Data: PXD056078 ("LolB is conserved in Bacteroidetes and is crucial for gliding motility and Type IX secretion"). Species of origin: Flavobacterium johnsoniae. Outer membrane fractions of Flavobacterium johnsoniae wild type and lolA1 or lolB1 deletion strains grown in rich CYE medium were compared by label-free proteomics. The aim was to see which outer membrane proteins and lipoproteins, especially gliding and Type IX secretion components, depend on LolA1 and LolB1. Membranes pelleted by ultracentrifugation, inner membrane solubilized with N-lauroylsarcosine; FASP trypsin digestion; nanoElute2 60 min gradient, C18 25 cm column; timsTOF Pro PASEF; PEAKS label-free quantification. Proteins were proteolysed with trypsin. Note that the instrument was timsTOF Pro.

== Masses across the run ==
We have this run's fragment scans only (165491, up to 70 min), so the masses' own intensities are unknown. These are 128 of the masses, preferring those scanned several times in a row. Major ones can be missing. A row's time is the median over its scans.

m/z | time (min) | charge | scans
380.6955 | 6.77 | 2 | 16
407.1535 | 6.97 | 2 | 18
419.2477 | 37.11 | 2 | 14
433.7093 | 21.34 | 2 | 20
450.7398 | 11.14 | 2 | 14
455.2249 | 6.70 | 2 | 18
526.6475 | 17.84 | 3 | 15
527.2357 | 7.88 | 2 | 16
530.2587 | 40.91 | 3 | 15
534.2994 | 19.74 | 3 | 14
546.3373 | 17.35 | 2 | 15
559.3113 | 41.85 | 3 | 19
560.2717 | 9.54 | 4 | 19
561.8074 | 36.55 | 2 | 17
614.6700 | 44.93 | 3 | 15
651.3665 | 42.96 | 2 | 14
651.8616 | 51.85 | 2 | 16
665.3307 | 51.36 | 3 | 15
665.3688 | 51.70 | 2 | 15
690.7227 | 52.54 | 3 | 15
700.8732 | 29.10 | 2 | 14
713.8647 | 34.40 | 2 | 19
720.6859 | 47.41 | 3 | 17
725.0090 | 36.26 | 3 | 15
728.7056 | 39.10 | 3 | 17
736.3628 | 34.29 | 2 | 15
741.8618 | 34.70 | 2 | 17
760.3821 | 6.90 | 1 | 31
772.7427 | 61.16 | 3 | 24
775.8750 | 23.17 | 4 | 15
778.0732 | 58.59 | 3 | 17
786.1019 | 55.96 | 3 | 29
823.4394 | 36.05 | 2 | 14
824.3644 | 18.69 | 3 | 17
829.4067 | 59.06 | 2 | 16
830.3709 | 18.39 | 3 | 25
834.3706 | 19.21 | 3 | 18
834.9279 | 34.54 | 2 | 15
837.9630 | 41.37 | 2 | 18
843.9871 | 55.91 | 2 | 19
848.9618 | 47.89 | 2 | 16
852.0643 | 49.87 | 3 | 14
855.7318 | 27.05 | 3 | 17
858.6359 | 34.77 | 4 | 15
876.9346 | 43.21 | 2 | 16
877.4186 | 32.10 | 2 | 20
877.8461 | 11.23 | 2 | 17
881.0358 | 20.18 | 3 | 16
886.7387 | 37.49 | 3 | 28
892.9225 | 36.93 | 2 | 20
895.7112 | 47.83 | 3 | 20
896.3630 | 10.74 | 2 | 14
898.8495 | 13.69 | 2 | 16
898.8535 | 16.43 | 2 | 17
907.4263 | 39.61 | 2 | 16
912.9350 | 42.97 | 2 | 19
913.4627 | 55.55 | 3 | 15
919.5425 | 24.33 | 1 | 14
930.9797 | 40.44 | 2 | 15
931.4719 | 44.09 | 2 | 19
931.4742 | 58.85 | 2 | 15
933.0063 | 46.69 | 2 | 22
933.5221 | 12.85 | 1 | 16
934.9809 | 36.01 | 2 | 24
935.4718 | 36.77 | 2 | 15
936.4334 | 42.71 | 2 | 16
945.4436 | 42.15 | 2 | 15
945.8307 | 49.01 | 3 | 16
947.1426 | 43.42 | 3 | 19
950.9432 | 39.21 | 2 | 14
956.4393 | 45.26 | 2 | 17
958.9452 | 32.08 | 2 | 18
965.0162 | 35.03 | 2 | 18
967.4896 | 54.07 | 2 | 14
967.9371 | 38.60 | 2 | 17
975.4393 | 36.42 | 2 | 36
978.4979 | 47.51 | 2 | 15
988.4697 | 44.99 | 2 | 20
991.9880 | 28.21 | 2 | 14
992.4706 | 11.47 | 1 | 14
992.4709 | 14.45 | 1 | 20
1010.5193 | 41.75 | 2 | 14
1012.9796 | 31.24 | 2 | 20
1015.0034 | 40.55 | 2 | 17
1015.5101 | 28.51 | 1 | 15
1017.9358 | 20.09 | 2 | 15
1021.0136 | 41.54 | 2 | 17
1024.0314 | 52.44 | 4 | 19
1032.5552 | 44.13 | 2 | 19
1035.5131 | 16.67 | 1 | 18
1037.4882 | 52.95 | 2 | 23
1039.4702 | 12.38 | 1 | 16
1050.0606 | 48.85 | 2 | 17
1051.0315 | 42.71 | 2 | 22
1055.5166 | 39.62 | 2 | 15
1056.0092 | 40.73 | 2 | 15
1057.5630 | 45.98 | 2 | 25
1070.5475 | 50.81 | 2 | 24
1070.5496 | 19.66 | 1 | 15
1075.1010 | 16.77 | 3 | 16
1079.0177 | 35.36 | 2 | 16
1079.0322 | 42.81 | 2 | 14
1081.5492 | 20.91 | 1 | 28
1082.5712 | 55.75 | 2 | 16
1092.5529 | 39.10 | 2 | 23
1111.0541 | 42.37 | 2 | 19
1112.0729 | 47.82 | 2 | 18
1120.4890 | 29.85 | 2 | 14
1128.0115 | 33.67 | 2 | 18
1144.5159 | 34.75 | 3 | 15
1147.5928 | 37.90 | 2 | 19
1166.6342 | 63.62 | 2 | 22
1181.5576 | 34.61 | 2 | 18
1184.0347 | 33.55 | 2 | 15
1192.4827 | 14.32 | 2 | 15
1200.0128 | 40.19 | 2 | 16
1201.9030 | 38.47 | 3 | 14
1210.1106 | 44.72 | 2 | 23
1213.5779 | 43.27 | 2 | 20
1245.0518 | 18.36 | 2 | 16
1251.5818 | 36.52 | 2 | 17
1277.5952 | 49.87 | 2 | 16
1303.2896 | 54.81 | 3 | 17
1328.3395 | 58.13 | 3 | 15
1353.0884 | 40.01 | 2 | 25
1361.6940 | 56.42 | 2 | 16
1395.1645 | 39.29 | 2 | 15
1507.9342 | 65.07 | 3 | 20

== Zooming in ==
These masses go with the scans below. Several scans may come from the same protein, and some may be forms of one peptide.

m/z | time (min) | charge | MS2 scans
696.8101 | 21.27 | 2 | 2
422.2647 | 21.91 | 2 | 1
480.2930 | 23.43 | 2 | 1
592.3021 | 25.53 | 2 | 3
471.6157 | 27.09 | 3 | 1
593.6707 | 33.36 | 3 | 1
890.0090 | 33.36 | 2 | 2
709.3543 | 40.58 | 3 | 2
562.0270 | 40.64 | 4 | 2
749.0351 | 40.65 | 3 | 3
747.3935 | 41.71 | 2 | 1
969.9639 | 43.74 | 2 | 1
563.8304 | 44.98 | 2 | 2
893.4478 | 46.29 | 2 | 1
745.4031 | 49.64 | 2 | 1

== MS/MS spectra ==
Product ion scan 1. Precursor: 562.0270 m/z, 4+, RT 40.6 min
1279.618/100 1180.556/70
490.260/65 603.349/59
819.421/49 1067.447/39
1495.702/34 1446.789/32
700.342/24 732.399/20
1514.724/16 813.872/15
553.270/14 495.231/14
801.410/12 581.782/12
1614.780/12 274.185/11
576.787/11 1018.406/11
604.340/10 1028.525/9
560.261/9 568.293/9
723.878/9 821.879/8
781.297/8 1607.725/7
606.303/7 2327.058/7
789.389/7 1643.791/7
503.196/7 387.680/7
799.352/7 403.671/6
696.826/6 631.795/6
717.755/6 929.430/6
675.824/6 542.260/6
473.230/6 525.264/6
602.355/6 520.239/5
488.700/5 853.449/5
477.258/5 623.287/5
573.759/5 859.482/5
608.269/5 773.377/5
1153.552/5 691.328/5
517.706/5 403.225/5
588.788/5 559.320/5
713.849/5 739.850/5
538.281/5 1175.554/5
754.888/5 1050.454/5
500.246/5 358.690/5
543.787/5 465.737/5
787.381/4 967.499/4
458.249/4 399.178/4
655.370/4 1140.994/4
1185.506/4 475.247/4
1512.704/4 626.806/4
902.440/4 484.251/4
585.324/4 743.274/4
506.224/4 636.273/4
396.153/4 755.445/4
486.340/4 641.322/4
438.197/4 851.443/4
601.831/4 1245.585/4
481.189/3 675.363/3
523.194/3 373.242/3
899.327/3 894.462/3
Marked peaks: {"y_2": 274.185, "y_3": 403.225, "y_4": 490.260, "y_5": 603.349, "y_6": 732.399, "y_7": 819.421, "b_3": 399.178, "b_6": 743.274, "b_9": 1067.447, "b_10": 1180.556, "b_11": 1279.618, "b_12 2+": 713.849, "b_14 2+": 821.879, "y_4-NH3": 473.230, "y_5-H2O": 585.324, "y_7-H2O": 801.410, "b_9-NH3": 1050.454, "b_10-H2O 2+": 581.782, "b_11-NH3 2+": 631.795, "b_13-H2O": 1495.702}
Putative IDs:
* NHFDNDRPAIVFSELSEVR 0.99
Protein: BatE-like protein (Fjoh_0723, A5FM15)

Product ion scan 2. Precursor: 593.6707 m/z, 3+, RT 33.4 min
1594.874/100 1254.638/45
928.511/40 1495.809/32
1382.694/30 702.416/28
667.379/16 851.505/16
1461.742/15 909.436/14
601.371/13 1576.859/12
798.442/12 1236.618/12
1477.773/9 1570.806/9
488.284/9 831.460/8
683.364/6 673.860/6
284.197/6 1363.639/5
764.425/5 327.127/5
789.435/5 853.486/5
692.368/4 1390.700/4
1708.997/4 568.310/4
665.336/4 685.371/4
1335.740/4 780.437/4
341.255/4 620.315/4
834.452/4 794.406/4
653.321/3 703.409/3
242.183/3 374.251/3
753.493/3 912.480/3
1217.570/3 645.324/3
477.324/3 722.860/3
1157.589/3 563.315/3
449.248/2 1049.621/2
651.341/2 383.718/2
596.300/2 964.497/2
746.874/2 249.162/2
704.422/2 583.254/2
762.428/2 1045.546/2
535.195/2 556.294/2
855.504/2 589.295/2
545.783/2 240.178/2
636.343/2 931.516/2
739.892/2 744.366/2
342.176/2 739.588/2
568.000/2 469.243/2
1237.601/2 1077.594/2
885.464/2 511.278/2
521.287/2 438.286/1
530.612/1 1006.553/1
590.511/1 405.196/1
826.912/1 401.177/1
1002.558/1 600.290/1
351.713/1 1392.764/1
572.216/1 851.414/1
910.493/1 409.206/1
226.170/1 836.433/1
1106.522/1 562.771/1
Marked peaks: {"y_4": 488.284, "y_5": 601.371, "y_6": 702.416, "y_6 2+": 351.713, "y_7": 831.460, "y_8": 928.511, "y_10": 1157.589, "y_11": 1254.638, "y_13": 1495.809, "y_14": 1594.874, "b_3": 284.197, "b_8": 851.505, "b_10": 1077.594, "y_8-H2O": 910.493, "y_11-H2O": 1236.618, "y_11-NH3": 1237.601, "y_12-NH3 2+": 683.364, "y_13-NH3 2+": 739.892, "y_14-H2O": 1576.859, "y_14-NH3 2+": 789.435, "b_9-NH3": 931.516, "int. VLK": 341.255, "int. LNN": 342.176}
Putative IDs:
* ALVLKPNDPETLNNLK 0.99
Protein: BatE-like protein (Fjoh_0723, A5FM15)

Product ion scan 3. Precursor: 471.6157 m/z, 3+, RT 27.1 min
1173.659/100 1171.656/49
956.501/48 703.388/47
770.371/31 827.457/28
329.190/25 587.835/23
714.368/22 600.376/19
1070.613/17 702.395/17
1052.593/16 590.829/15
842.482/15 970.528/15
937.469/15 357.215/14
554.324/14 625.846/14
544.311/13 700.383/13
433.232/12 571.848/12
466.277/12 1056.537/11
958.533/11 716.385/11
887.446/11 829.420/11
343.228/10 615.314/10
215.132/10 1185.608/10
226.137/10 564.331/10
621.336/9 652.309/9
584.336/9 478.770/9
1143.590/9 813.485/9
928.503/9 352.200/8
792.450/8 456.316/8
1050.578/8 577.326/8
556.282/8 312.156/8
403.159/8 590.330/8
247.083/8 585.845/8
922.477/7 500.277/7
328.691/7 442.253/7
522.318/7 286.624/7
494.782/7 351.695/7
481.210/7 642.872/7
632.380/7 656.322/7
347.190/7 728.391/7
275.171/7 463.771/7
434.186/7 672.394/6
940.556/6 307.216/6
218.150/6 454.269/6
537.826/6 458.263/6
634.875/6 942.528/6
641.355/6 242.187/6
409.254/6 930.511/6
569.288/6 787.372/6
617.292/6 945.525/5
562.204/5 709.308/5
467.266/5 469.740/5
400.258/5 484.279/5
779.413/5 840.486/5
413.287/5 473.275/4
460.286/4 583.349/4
Marked peaks: {"y_5": 600.376, "y_7": 842.482, "y_10": 1171.656, "y_11 2+": 642.872, "b_2": 242.187, "b_3": 343.228, "b_4": 456.316, "b_6": 700.383, "b_7": 813.485, "b_9": 1070.613, "y_4-H2O": 454.269, "y_5-NH3": 583.349, "y_10-H2O 2+": 577.326, "b_5-NH3": 554.324, "b_9-H2O": 1052.593, "a_6": 672.394}
Putative IDs:
* KLTIDEIKEVPK 0.99
Protein: BatE-like protein (Fjoh_0723, A5FM15)

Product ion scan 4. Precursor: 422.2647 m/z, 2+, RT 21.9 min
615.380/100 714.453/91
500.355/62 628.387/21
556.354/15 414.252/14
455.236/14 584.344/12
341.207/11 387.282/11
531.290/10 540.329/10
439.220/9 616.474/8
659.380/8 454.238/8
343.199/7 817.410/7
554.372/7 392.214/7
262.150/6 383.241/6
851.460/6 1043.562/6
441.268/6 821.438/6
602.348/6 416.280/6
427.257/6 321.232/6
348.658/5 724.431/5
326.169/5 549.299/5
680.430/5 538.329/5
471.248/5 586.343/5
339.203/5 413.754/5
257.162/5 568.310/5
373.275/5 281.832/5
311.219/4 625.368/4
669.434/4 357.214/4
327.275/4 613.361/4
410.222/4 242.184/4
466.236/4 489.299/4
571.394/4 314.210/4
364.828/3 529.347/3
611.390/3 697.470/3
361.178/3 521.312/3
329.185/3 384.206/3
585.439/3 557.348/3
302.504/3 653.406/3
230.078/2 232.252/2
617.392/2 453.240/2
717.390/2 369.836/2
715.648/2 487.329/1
Marked peaks: no ion series assigned
Putative IDs: no peptide assigned

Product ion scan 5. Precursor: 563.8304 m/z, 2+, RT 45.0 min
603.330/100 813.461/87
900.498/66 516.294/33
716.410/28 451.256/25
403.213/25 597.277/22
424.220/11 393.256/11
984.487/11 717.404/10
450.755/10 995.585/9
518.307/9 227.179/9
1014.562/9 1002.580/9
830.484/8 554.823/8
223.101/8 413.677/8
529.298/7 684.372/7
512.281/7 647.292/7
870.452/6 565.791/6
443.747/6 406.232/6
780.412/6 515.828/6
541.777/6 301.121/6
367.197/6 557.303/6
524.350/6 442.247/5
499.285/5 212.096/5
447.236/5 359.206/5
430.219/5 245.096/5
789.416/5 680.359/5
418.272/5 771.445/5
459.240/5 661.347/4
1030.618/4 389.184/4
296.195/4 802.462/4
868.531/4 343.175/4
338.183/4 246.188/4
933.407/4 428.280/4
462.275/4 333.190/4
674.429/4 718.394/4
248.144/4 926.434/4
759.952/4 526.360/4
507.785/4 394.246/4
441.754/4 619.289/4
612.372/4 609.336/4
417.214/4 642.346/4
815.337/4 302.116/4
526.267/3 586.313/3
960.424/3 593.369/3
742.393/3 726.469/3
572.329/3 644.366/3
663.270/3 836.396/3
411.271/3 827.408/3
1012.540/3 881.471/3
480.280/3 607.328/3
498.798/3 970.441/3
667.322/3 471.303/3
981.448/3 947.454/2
Marked peaks: {"y_3": 403.213, "y_4": 516.294, "y_5": 603.330, "y_6": 716.410, "y_7": 813.461, "y_8": 900.498, "y_8 2+": 450.755, "b_2": 227.179, "b_5": 524.350, "y_5-NH3": 586.313, "y_8-H2O 2+": 441.754, "y_8-NH3 2+": 442.247, "y_9-H2O": 995.585, "b_3-H2O": 296.195, "b_4-H2O": 393.256, "b_6-H2O": 593.369, "prec-H2O 2+": 554.823}
Putative IDs:
* LLSPISLPMR 0.90
Protein: GldE (gldE, Q9EZL7)

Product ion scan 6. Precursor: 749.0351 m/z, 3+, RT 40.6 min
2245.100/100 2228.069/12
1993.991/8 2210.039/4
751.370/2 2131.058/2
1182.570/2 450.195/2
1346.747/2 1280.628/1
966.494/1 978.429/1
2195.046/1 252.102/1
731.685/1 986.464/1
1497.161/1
Marked peaks: {"y_8": 966.494, "y_12": 1346.747, "y_17": 1993.991, "y_18": 2131.058, "b_7 2+": 450.195, "b_17 2+": 986.464, "b_8-H2O": 978.429, "prec": 2245.100}
Putative IDs:
* NHFDNDRPAIVFSELSEVR 0.90
Protein: BatE-like protein (Fjoh_0723, A5FM15)

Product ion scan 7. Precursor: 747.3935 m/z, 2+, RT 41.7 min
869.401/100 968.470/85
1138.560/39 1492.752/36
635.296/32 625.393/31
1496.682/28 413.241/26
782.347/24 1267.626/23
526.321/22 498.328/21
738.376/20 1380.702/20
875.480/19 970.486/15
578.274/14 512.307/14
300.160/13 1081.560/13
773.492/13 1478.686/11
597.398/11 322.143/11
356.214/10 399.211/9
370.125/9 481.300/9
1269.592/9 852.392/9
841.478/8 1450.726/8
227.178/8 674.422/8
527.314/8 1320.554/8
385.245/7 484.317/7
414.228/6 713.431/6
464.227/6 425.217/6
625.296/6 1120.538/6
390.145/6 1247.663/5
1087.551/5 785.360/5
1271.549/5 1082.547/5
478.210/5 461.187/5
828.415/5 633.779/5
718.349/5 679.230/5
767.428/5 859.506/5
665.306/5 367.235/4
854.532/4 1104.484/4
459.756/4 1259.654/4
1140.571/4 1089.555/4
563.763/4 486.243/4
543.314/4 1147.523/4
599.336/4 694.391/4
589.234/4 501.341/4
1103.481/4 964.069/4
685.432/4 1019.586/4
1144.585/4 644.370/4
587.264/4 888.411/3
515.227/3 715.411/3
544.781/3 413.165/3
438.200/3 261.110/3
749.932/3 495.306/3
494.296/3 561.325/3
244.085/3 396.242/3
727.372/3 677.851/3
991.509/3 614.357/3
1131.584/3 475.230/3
Marked peaks: {"y_4": 464.227, "y_5": 578.274, "y_6": 635.296, "y_8": 869.401, "y_9": 968.470, "y_10": 1081.560, "y_11": 1138.560, "y_12": 1267.626, "y_13": 1380.702, "b_2": 227.178, "b_3": 356.214, "b_4": 413.241, "b_5": 526.321, "b_6": 625.393, "b_8": 859.506, "b_11": 1131.584, "y_12-H2O 2+": 625.296, "b_8-H2O": 841.478, "a_4": 385.245, "a_5": 498.328, "a_6": 597.398, "prec-H2O 2+": 738.376}
Putative IDs:
* ILEGIVSFGNTDTK 0.99
Protein: GldE (gldE, Q9EZL7)

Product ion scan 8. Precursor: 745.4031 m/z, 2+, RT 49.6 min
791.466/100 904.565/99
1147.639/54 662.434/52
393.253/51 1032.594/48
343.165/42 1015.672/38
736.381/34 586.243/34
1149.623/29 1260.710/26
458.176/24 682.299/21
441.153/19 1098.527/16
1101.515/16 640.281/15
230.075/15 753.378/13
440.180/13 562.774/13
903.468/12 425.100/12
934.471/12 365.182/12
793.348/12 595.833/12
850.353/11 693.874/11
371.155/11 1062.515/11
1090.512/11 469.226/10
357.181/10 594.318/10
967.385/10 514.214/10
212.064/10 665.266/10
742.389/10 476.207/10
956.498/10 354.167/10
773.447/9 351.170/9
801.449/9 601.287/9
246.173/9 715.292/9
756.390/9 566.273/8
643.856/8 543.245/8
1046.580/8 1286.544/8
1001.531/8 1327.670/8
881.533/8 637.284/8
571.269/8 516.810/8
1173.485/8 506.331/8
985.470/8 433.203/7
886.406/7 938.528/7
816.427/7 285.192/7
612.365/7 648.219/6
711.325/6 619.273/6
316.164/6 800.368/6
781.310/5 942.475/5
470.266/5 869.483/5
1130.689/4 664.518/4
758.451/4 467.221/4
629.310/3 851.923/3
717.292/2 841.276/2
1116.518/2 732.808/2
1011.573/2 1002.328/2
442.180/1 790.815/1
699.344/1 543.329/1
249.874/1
Marked peaks: {"y_3": 393.253, "y_4": 506.331, "y_6": 662.434, "y_7": 791.466, "y_8": 904.565, "y_9": 1032.594, "y_9 2+": 516.810, "y_10": 1147.639, "y_11": 1260.710, "b_2": 230.075, "b_3": 343.165, "b_5": 586.243, "b_6": 699.344, "y_7-H2O": 773.447, "b_2-H2O": 212.064, "b_4-H2O": 440.180, "b_4-NH3": 441.153, "b_6-NH3": 682.299, "prec-H2O 2+": 736.381, "int. IDQ": 357.181, "int. IDQI": 470.266}
Putative IDs:
* DNIDQIEGVLFVK 0.99
Protein: GldE (gldE, Q9EZL7)

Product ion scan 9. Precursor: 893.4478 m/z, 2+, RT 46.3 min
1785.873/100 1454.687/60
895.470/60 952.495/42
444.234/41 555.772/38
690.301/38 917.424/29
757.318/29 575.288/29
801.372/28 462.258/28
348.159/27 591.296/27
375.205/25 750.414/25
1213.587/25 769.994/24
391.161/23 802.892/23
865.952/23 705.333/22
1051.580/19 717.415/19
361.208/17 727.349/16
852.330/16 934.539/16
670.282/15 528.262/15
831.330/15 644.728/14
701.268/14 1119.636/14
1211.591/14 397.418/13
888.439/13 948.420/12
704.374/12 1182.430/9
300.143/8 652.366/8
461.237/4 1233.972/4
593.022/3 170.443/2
Marked peaks: {"y_3": 361.208, "y_4": 462.258, "y_5": 591.296, "y_6": 704.374, "y_8": 952.495, "y_9": 1051.580, "y_10": 1211.591, "y_12": 1454.687, "y_13 2+": 801.372, "b_4": 461.237, "b_5": 575.288, "prec": 1785.873, "int. FEN": 391.161}
Putative IDs:
* IAFENC(cam)VFTIETVDK 0.99
Protein: GldE (gldE, Q9EZL7)

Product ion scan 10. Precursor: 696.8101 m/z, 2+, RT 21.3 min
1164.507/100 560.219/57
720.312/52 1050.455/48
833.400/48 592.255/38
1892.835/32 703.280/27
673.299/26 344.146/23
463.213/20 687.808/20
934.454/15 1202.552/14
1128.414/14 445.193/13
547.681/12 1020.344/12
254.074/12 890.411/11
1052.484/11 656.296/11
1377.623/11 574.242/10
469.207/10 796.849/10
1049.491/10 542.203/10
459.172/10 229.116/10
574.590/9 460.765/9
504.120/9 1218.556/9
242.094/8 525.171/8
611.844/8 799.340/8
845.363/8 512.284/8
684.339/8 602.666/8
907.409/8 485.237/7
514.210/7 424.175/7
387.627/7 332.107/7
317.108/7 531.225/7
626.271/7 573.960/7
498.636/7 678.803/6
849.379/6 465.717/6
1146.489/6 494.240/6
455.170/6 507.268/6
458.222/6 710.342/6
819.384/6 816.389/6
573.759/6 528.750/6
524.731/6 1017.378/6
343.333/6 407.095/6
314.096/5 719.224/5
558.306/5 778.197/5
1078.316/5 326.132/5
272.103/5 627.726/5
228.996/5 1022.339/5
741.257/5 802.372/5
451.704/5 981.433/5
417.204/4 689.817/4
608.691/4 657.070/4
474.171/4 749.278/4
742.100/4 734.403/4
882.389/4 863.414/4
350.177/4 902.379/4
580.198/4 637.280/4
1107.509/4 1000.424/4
Marked peaks: {"y_4": 463.213, "y_5": 592.255, "y_6": 720.312, "y_7": 833.400, "y_7 2+": 417.204, "y_8": 934.454, "y_9": 1049.491, "y_10": 1164.507, "b_2": 229.116, "b_3": 344.146, "b_4": 459.172, "b_5": 560.219, "b_6": 673.299, "y_5-H2O": 574.242, "y_6-NH3": 703.280, "y_7-NH3": 816.389, "y_10-H2O": 1146.489, "y_10-H2O 2+": 573.759, "b_3-H2O": 326.132, "b_5-H2O": 542.203, "prec-H2O 2+": 687.808, "int. DDT-H2O": 314.096, "int. NDS": 317.108, "int. DDT": 332.107, "int. IDDT": 445.193, "int. DTLQ": 458.222, "int. LQEN": 485.237}
Putative IDs:
* DIDDTLQENDSK 0.99
Protein: GldE (gldE, Q9EZL7)

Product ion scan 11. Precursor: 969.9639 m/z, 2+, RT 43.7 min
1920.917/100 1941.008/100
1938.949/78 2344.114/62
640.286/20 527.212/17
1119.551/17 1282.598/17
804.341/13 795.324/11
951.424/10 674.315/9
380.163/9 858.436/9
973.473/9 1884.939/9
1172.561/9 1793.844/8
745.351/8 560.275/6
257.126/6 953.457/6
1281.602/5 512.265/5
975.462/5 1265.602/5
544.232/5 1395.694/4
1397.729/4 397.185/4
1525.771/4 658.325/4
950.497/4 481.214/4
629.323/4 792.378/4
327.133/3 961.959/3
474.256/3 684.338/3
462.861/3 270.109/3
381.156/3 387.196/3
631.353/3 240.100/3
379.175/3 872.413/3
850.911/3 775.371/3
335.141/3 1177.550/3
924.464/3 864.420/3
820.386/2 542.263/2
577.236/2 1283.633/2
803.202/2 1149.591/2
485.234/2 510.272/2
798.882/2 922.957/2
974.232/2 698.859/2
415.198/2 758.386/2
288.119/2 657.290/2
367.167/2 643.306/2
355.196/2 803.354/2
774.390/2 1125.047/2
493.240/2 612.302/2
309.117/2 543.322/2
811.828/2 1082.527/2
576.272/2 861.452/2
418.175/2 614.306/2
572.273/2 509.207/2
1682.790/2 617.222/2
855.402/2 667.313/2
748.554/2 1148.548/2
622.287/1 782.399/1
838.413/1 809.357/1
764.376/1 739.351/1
Marked peaks: {"y_4": 560.275, "y_5": 674.315, "y_6": 745.351, "y_7": 858.436, "y_9": 1119.551, "y_10": 1282.598, "y_11": 1395.694, "y_14": 1682.790, "b_2": 257.126, "b_4": 415.198, "b_5": 544.232, "b_7": 820.386, "b_11": 1265.602, "y_4-H2O": 542.263, "y_5-NH3": 657.290, "y_15-NH3": 1793.844, "b_2-NH3": 240.100, "b_3-NH3": 327.133, "b_4-H2O": 397.185, "b_5-NH3": 527.212, "b_6-NH3": 640.286, "b_7-NH3": 803.354, "b_10-NH3": 1177.550, "a_4": 387.196, "int. SAE-H2O": 270.109, "int. SAE": 288.119}
Putative IDs:
* QQSAELYFNLANSYYK 0.99
Protein: BatE-like protein (Fjoh_0723, A5FM15)

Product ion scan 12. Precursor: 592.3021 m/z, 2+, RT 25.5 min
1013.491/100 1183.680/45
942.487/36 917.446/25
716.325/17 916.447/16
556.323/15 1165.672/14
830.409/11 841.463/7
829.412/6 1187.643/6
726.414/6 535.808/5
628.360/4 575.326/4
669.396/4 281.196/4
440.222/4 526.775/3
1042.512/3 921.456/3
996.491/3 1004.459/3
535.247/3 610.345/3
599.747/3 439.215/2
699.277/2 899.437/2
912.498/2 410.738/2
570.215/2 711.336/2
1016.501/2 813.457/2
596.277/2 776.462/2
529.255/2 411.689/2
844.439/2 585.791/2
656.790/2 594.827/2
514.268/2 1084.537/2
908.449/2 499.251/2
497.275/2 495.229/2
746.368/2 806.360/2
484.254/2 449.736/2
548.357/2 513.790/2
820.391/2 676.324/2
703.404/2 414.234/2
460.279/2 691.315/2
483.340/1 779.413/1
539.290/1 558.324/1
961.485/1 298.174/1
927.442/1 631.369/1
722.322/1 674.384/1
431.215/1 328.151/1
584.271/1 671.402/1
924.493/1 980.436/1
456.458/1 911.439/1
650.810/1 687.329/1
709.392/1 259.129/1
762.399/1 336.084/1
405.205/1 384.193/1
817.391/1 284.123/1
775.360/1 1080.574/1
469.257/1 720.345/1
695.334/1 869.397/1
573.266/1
Marked peaks: {"y_3": 439.215, "y_5": 716.325, "y_6": 829.412, "y_7": 916.447, "y_8": 1013.491, "y_9": 1084.537, "b_8": 908.449, "y_2-NH3": 259.129, "y_4-H2O": 535.247, "int. PSI": 298.174}
Putative IDs:
* VAPSIYNYEK 0.99
Protein: BatE-like protein (Fjoh_0723, A5FM15)

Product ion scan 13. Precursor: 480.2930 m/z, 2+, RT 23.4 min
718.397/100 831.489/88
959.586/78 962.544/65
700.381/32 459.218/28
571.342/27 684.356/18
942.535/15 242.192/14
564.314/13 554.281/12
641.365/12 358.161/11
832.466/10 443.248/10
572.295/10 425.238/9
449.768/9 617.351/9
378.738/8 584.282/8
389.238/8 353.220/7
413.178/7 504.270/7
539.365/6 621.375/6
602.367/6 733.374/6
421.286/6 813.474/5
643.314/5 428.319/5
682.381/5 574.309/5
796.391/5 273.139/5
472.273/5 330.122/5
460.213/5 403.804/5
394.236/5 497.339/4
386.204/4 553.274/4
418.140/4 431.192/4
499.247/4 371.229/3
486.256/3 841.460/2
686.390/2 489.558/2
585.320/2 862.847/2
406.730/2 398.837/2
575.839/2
Compared with scan 3, the neutral mass is about 453.25 Da lighter. The peaks in common include scan 3's b_6 and b_7. Moved by the same mass: that scan's y_7 to 389.238 (y_3 here), y_10 to 718.397 (y_6 here).
Marked peaks: {"y_3": 389.238, "y_4": 504.270, "y_5": 617.351, "y_6": 718.397, "y_7": 831.489, "b_5": 571.342, "b_6": 700.381, "b_7": 813.474, "y_3-H2O": 371.229, "y_4-H2O": 486.256, "b_6-H2O": 682.381, "int. IDE": 358.161, "int. LTID": 443.248}
Putative IDs:
* KLTIDEIK 0.99
Protein: BatE-like protein (Fjoh_0723, A5FM15)

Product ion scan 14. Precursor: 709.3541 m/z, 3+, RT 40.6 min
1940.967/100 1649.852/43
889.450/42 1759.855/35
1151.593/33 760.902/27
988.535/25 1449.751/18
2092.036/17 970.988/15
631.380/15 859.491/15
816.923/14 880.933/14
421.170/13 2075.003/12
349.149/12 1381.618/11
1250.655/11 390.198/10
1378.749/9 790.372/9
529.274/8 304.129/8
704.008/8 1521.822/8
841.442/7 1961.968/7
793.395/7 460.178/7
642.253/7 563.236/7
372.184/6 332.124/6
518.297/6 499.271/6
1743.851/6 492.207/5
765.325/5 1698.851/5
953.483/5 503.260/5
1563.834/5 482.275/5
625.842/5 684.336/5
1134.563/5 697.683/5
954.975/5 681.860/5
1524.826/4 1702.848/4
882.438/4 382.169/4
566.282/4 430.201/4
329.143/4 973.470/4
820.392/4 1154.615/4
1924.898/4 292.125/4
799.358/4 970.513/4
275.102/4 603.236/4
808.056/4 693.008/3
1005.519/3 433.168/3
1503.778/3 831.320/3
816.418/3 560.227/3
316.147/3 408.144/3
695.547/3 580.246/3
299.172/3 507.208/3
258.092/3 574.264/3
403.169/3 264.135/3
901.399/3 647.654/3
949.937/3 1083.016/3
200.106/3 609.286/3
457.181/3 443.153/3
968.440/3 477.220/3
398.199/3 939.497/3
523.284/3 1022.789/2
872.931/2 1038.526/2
Marked peaks: {"y_3": 390.198, "y_4": 518.297, "y_5": 631.380, "y_7": 859.491, "y_8": 988.535, "y_9": 1151.593, "y_10": 1250.655, "y_10 2+": 625.842, "y_12": 1449.751, "y_13 2+": 760.902, "y_14": 1649.852, "y_15 2+": 889.450, "y_16": 1940.967, "y_16 2+": 970.988, "b_3": 349.149, "y_3-H2O": 372.184, "y_8-H2O": 970.513, "y_9-NH3": 1134.563, "y_13-NH3": 1503.778, "y_14-H2O 2+": 816.418, "y_14-NH3 2+": 816.923, "y_15-H2O": 1759.855, "y_15-NH3 2+": 880.933, "b_3-NH3": 332.124, "b_4-NH3": 460.178, "int. AQV": 299.172, "int. YED": 408.144, "int. YQE": 421.170, "int. YQEA": 492.207, "int. VYED": 507.208}
Putative IDs:
* GQYQEAAQVYEDILKENK 0.99
Protein: BatE-like protein (Fjoh_0723, A5FM15)

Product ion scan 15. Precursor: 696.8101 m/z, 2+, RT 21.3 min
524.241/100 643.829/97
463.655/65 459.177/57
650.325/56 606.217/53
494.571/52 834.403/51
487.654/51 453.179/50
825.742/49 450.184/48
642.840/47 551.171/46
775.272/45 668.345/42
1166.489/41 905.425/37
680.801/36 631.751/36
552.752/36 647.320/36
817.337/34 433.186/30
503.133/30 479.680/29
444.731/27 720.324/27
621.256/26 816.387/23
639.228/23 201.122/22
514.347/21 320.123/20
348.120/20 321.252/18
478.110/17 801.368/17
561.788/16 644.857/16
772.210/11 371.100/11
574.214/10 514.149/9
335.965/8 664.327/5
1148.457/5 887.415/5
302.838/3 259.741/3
Marked peaks: {"y_6": 720.324, "b_4": 459.177, "b_7": 801.368, "y_7-NH3": 816.387, "a_2": 201.122}
Putative IDs:
* DIDDTLQENDSK 0.90
Protein: GldE (gldE, Q9EZL7)

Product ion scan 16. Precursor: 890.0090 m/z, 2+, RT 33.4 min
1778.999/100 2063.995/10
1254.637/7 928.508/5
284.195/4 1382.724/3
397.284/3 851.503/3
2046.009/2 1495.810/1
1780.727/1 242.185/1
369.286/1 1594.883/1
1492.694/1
Same neutral mass as scan 2, in a different charge state and at about the same time. Shared peaks include that scan's b_3, b_8, y_8, y_11, y_13 and y_14.
Marked peaks: {"y_8": 928.508, "y_11": 1254.637, "y_12": 1382.724, "y_13": 1495.810, "y_14": 1594.883, "b_3": 284.195, "b_4": 397.284, "b_8": 851.503, "y_2-H2O": 242.185, "a_4": 369.286, "prec": 1778.999}
Putative IDs:
* ALVLKPNDPETLNNLK 0.90
Protein: BatE-like protein (Fjoh_0723, A5FM15)

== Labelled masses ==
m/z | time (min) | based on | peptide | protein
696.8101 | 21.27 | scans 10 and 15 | DIDDTLQENDSK | gldE
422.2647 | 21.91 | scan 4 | unknown | -
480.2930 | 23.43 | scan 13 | KLTIDEIK | BatE-like protein (A5FM15)
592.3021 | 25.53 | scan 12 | VAPSIYNYEK | BatE-like protein (A5FM15)
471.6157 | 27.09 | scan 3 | KLTIDEIKEVPK | BatE-like protein (A5FM15)
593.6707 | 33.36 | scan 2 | ALVLKPNDPETLNNLK | BatE-like protein (A5FM15)
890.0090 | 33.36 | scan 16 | ALVLKPNDPETLNNLK | BatE-like protein (A5FM15)
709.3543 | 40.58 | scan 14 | GQYQEAAQVYEDILKENK | BatE-like protein (A5FM15)
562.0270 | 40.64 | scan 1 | NHFDNDRPAIVFSELSEVR | BatE-like protein (A5FM15)
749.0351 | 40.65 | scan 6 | NHFDNDRPAIVFSELSEVR | BatE-like protein (A5FM15)
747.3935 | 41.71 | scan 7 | ILEGIVSFGNTDTK | gldE
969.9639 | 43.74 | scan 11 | QQSAELYFNLANSYYK | BatE-like protein (A5FM15)
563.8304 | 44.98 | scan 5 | LLSPISLPMR | gldE
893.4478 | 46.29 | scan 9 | IAFENC(cam)VFTIETVDK | gldE
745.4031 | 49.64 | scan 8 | DNIDQIEGVLFVK | gldE

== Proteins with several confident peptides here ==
- Scans 1, 2, 3, 6, 11, 12, 13, 14 and 16: 7 peptides of BatE-like protein (Fjoh_0723, A5FM15). These scans cover residues 31-64, 68-93, 97-108 and 180-198 of its 248 residues.
- Scans 5, 7, 8, 9, 10 and 15: 5 peptides of GldE (gldE, Q9EZL7). These scans cover residues 48-59, 154-163, 204-217, 255-267 and 406-420 of its 431 residues.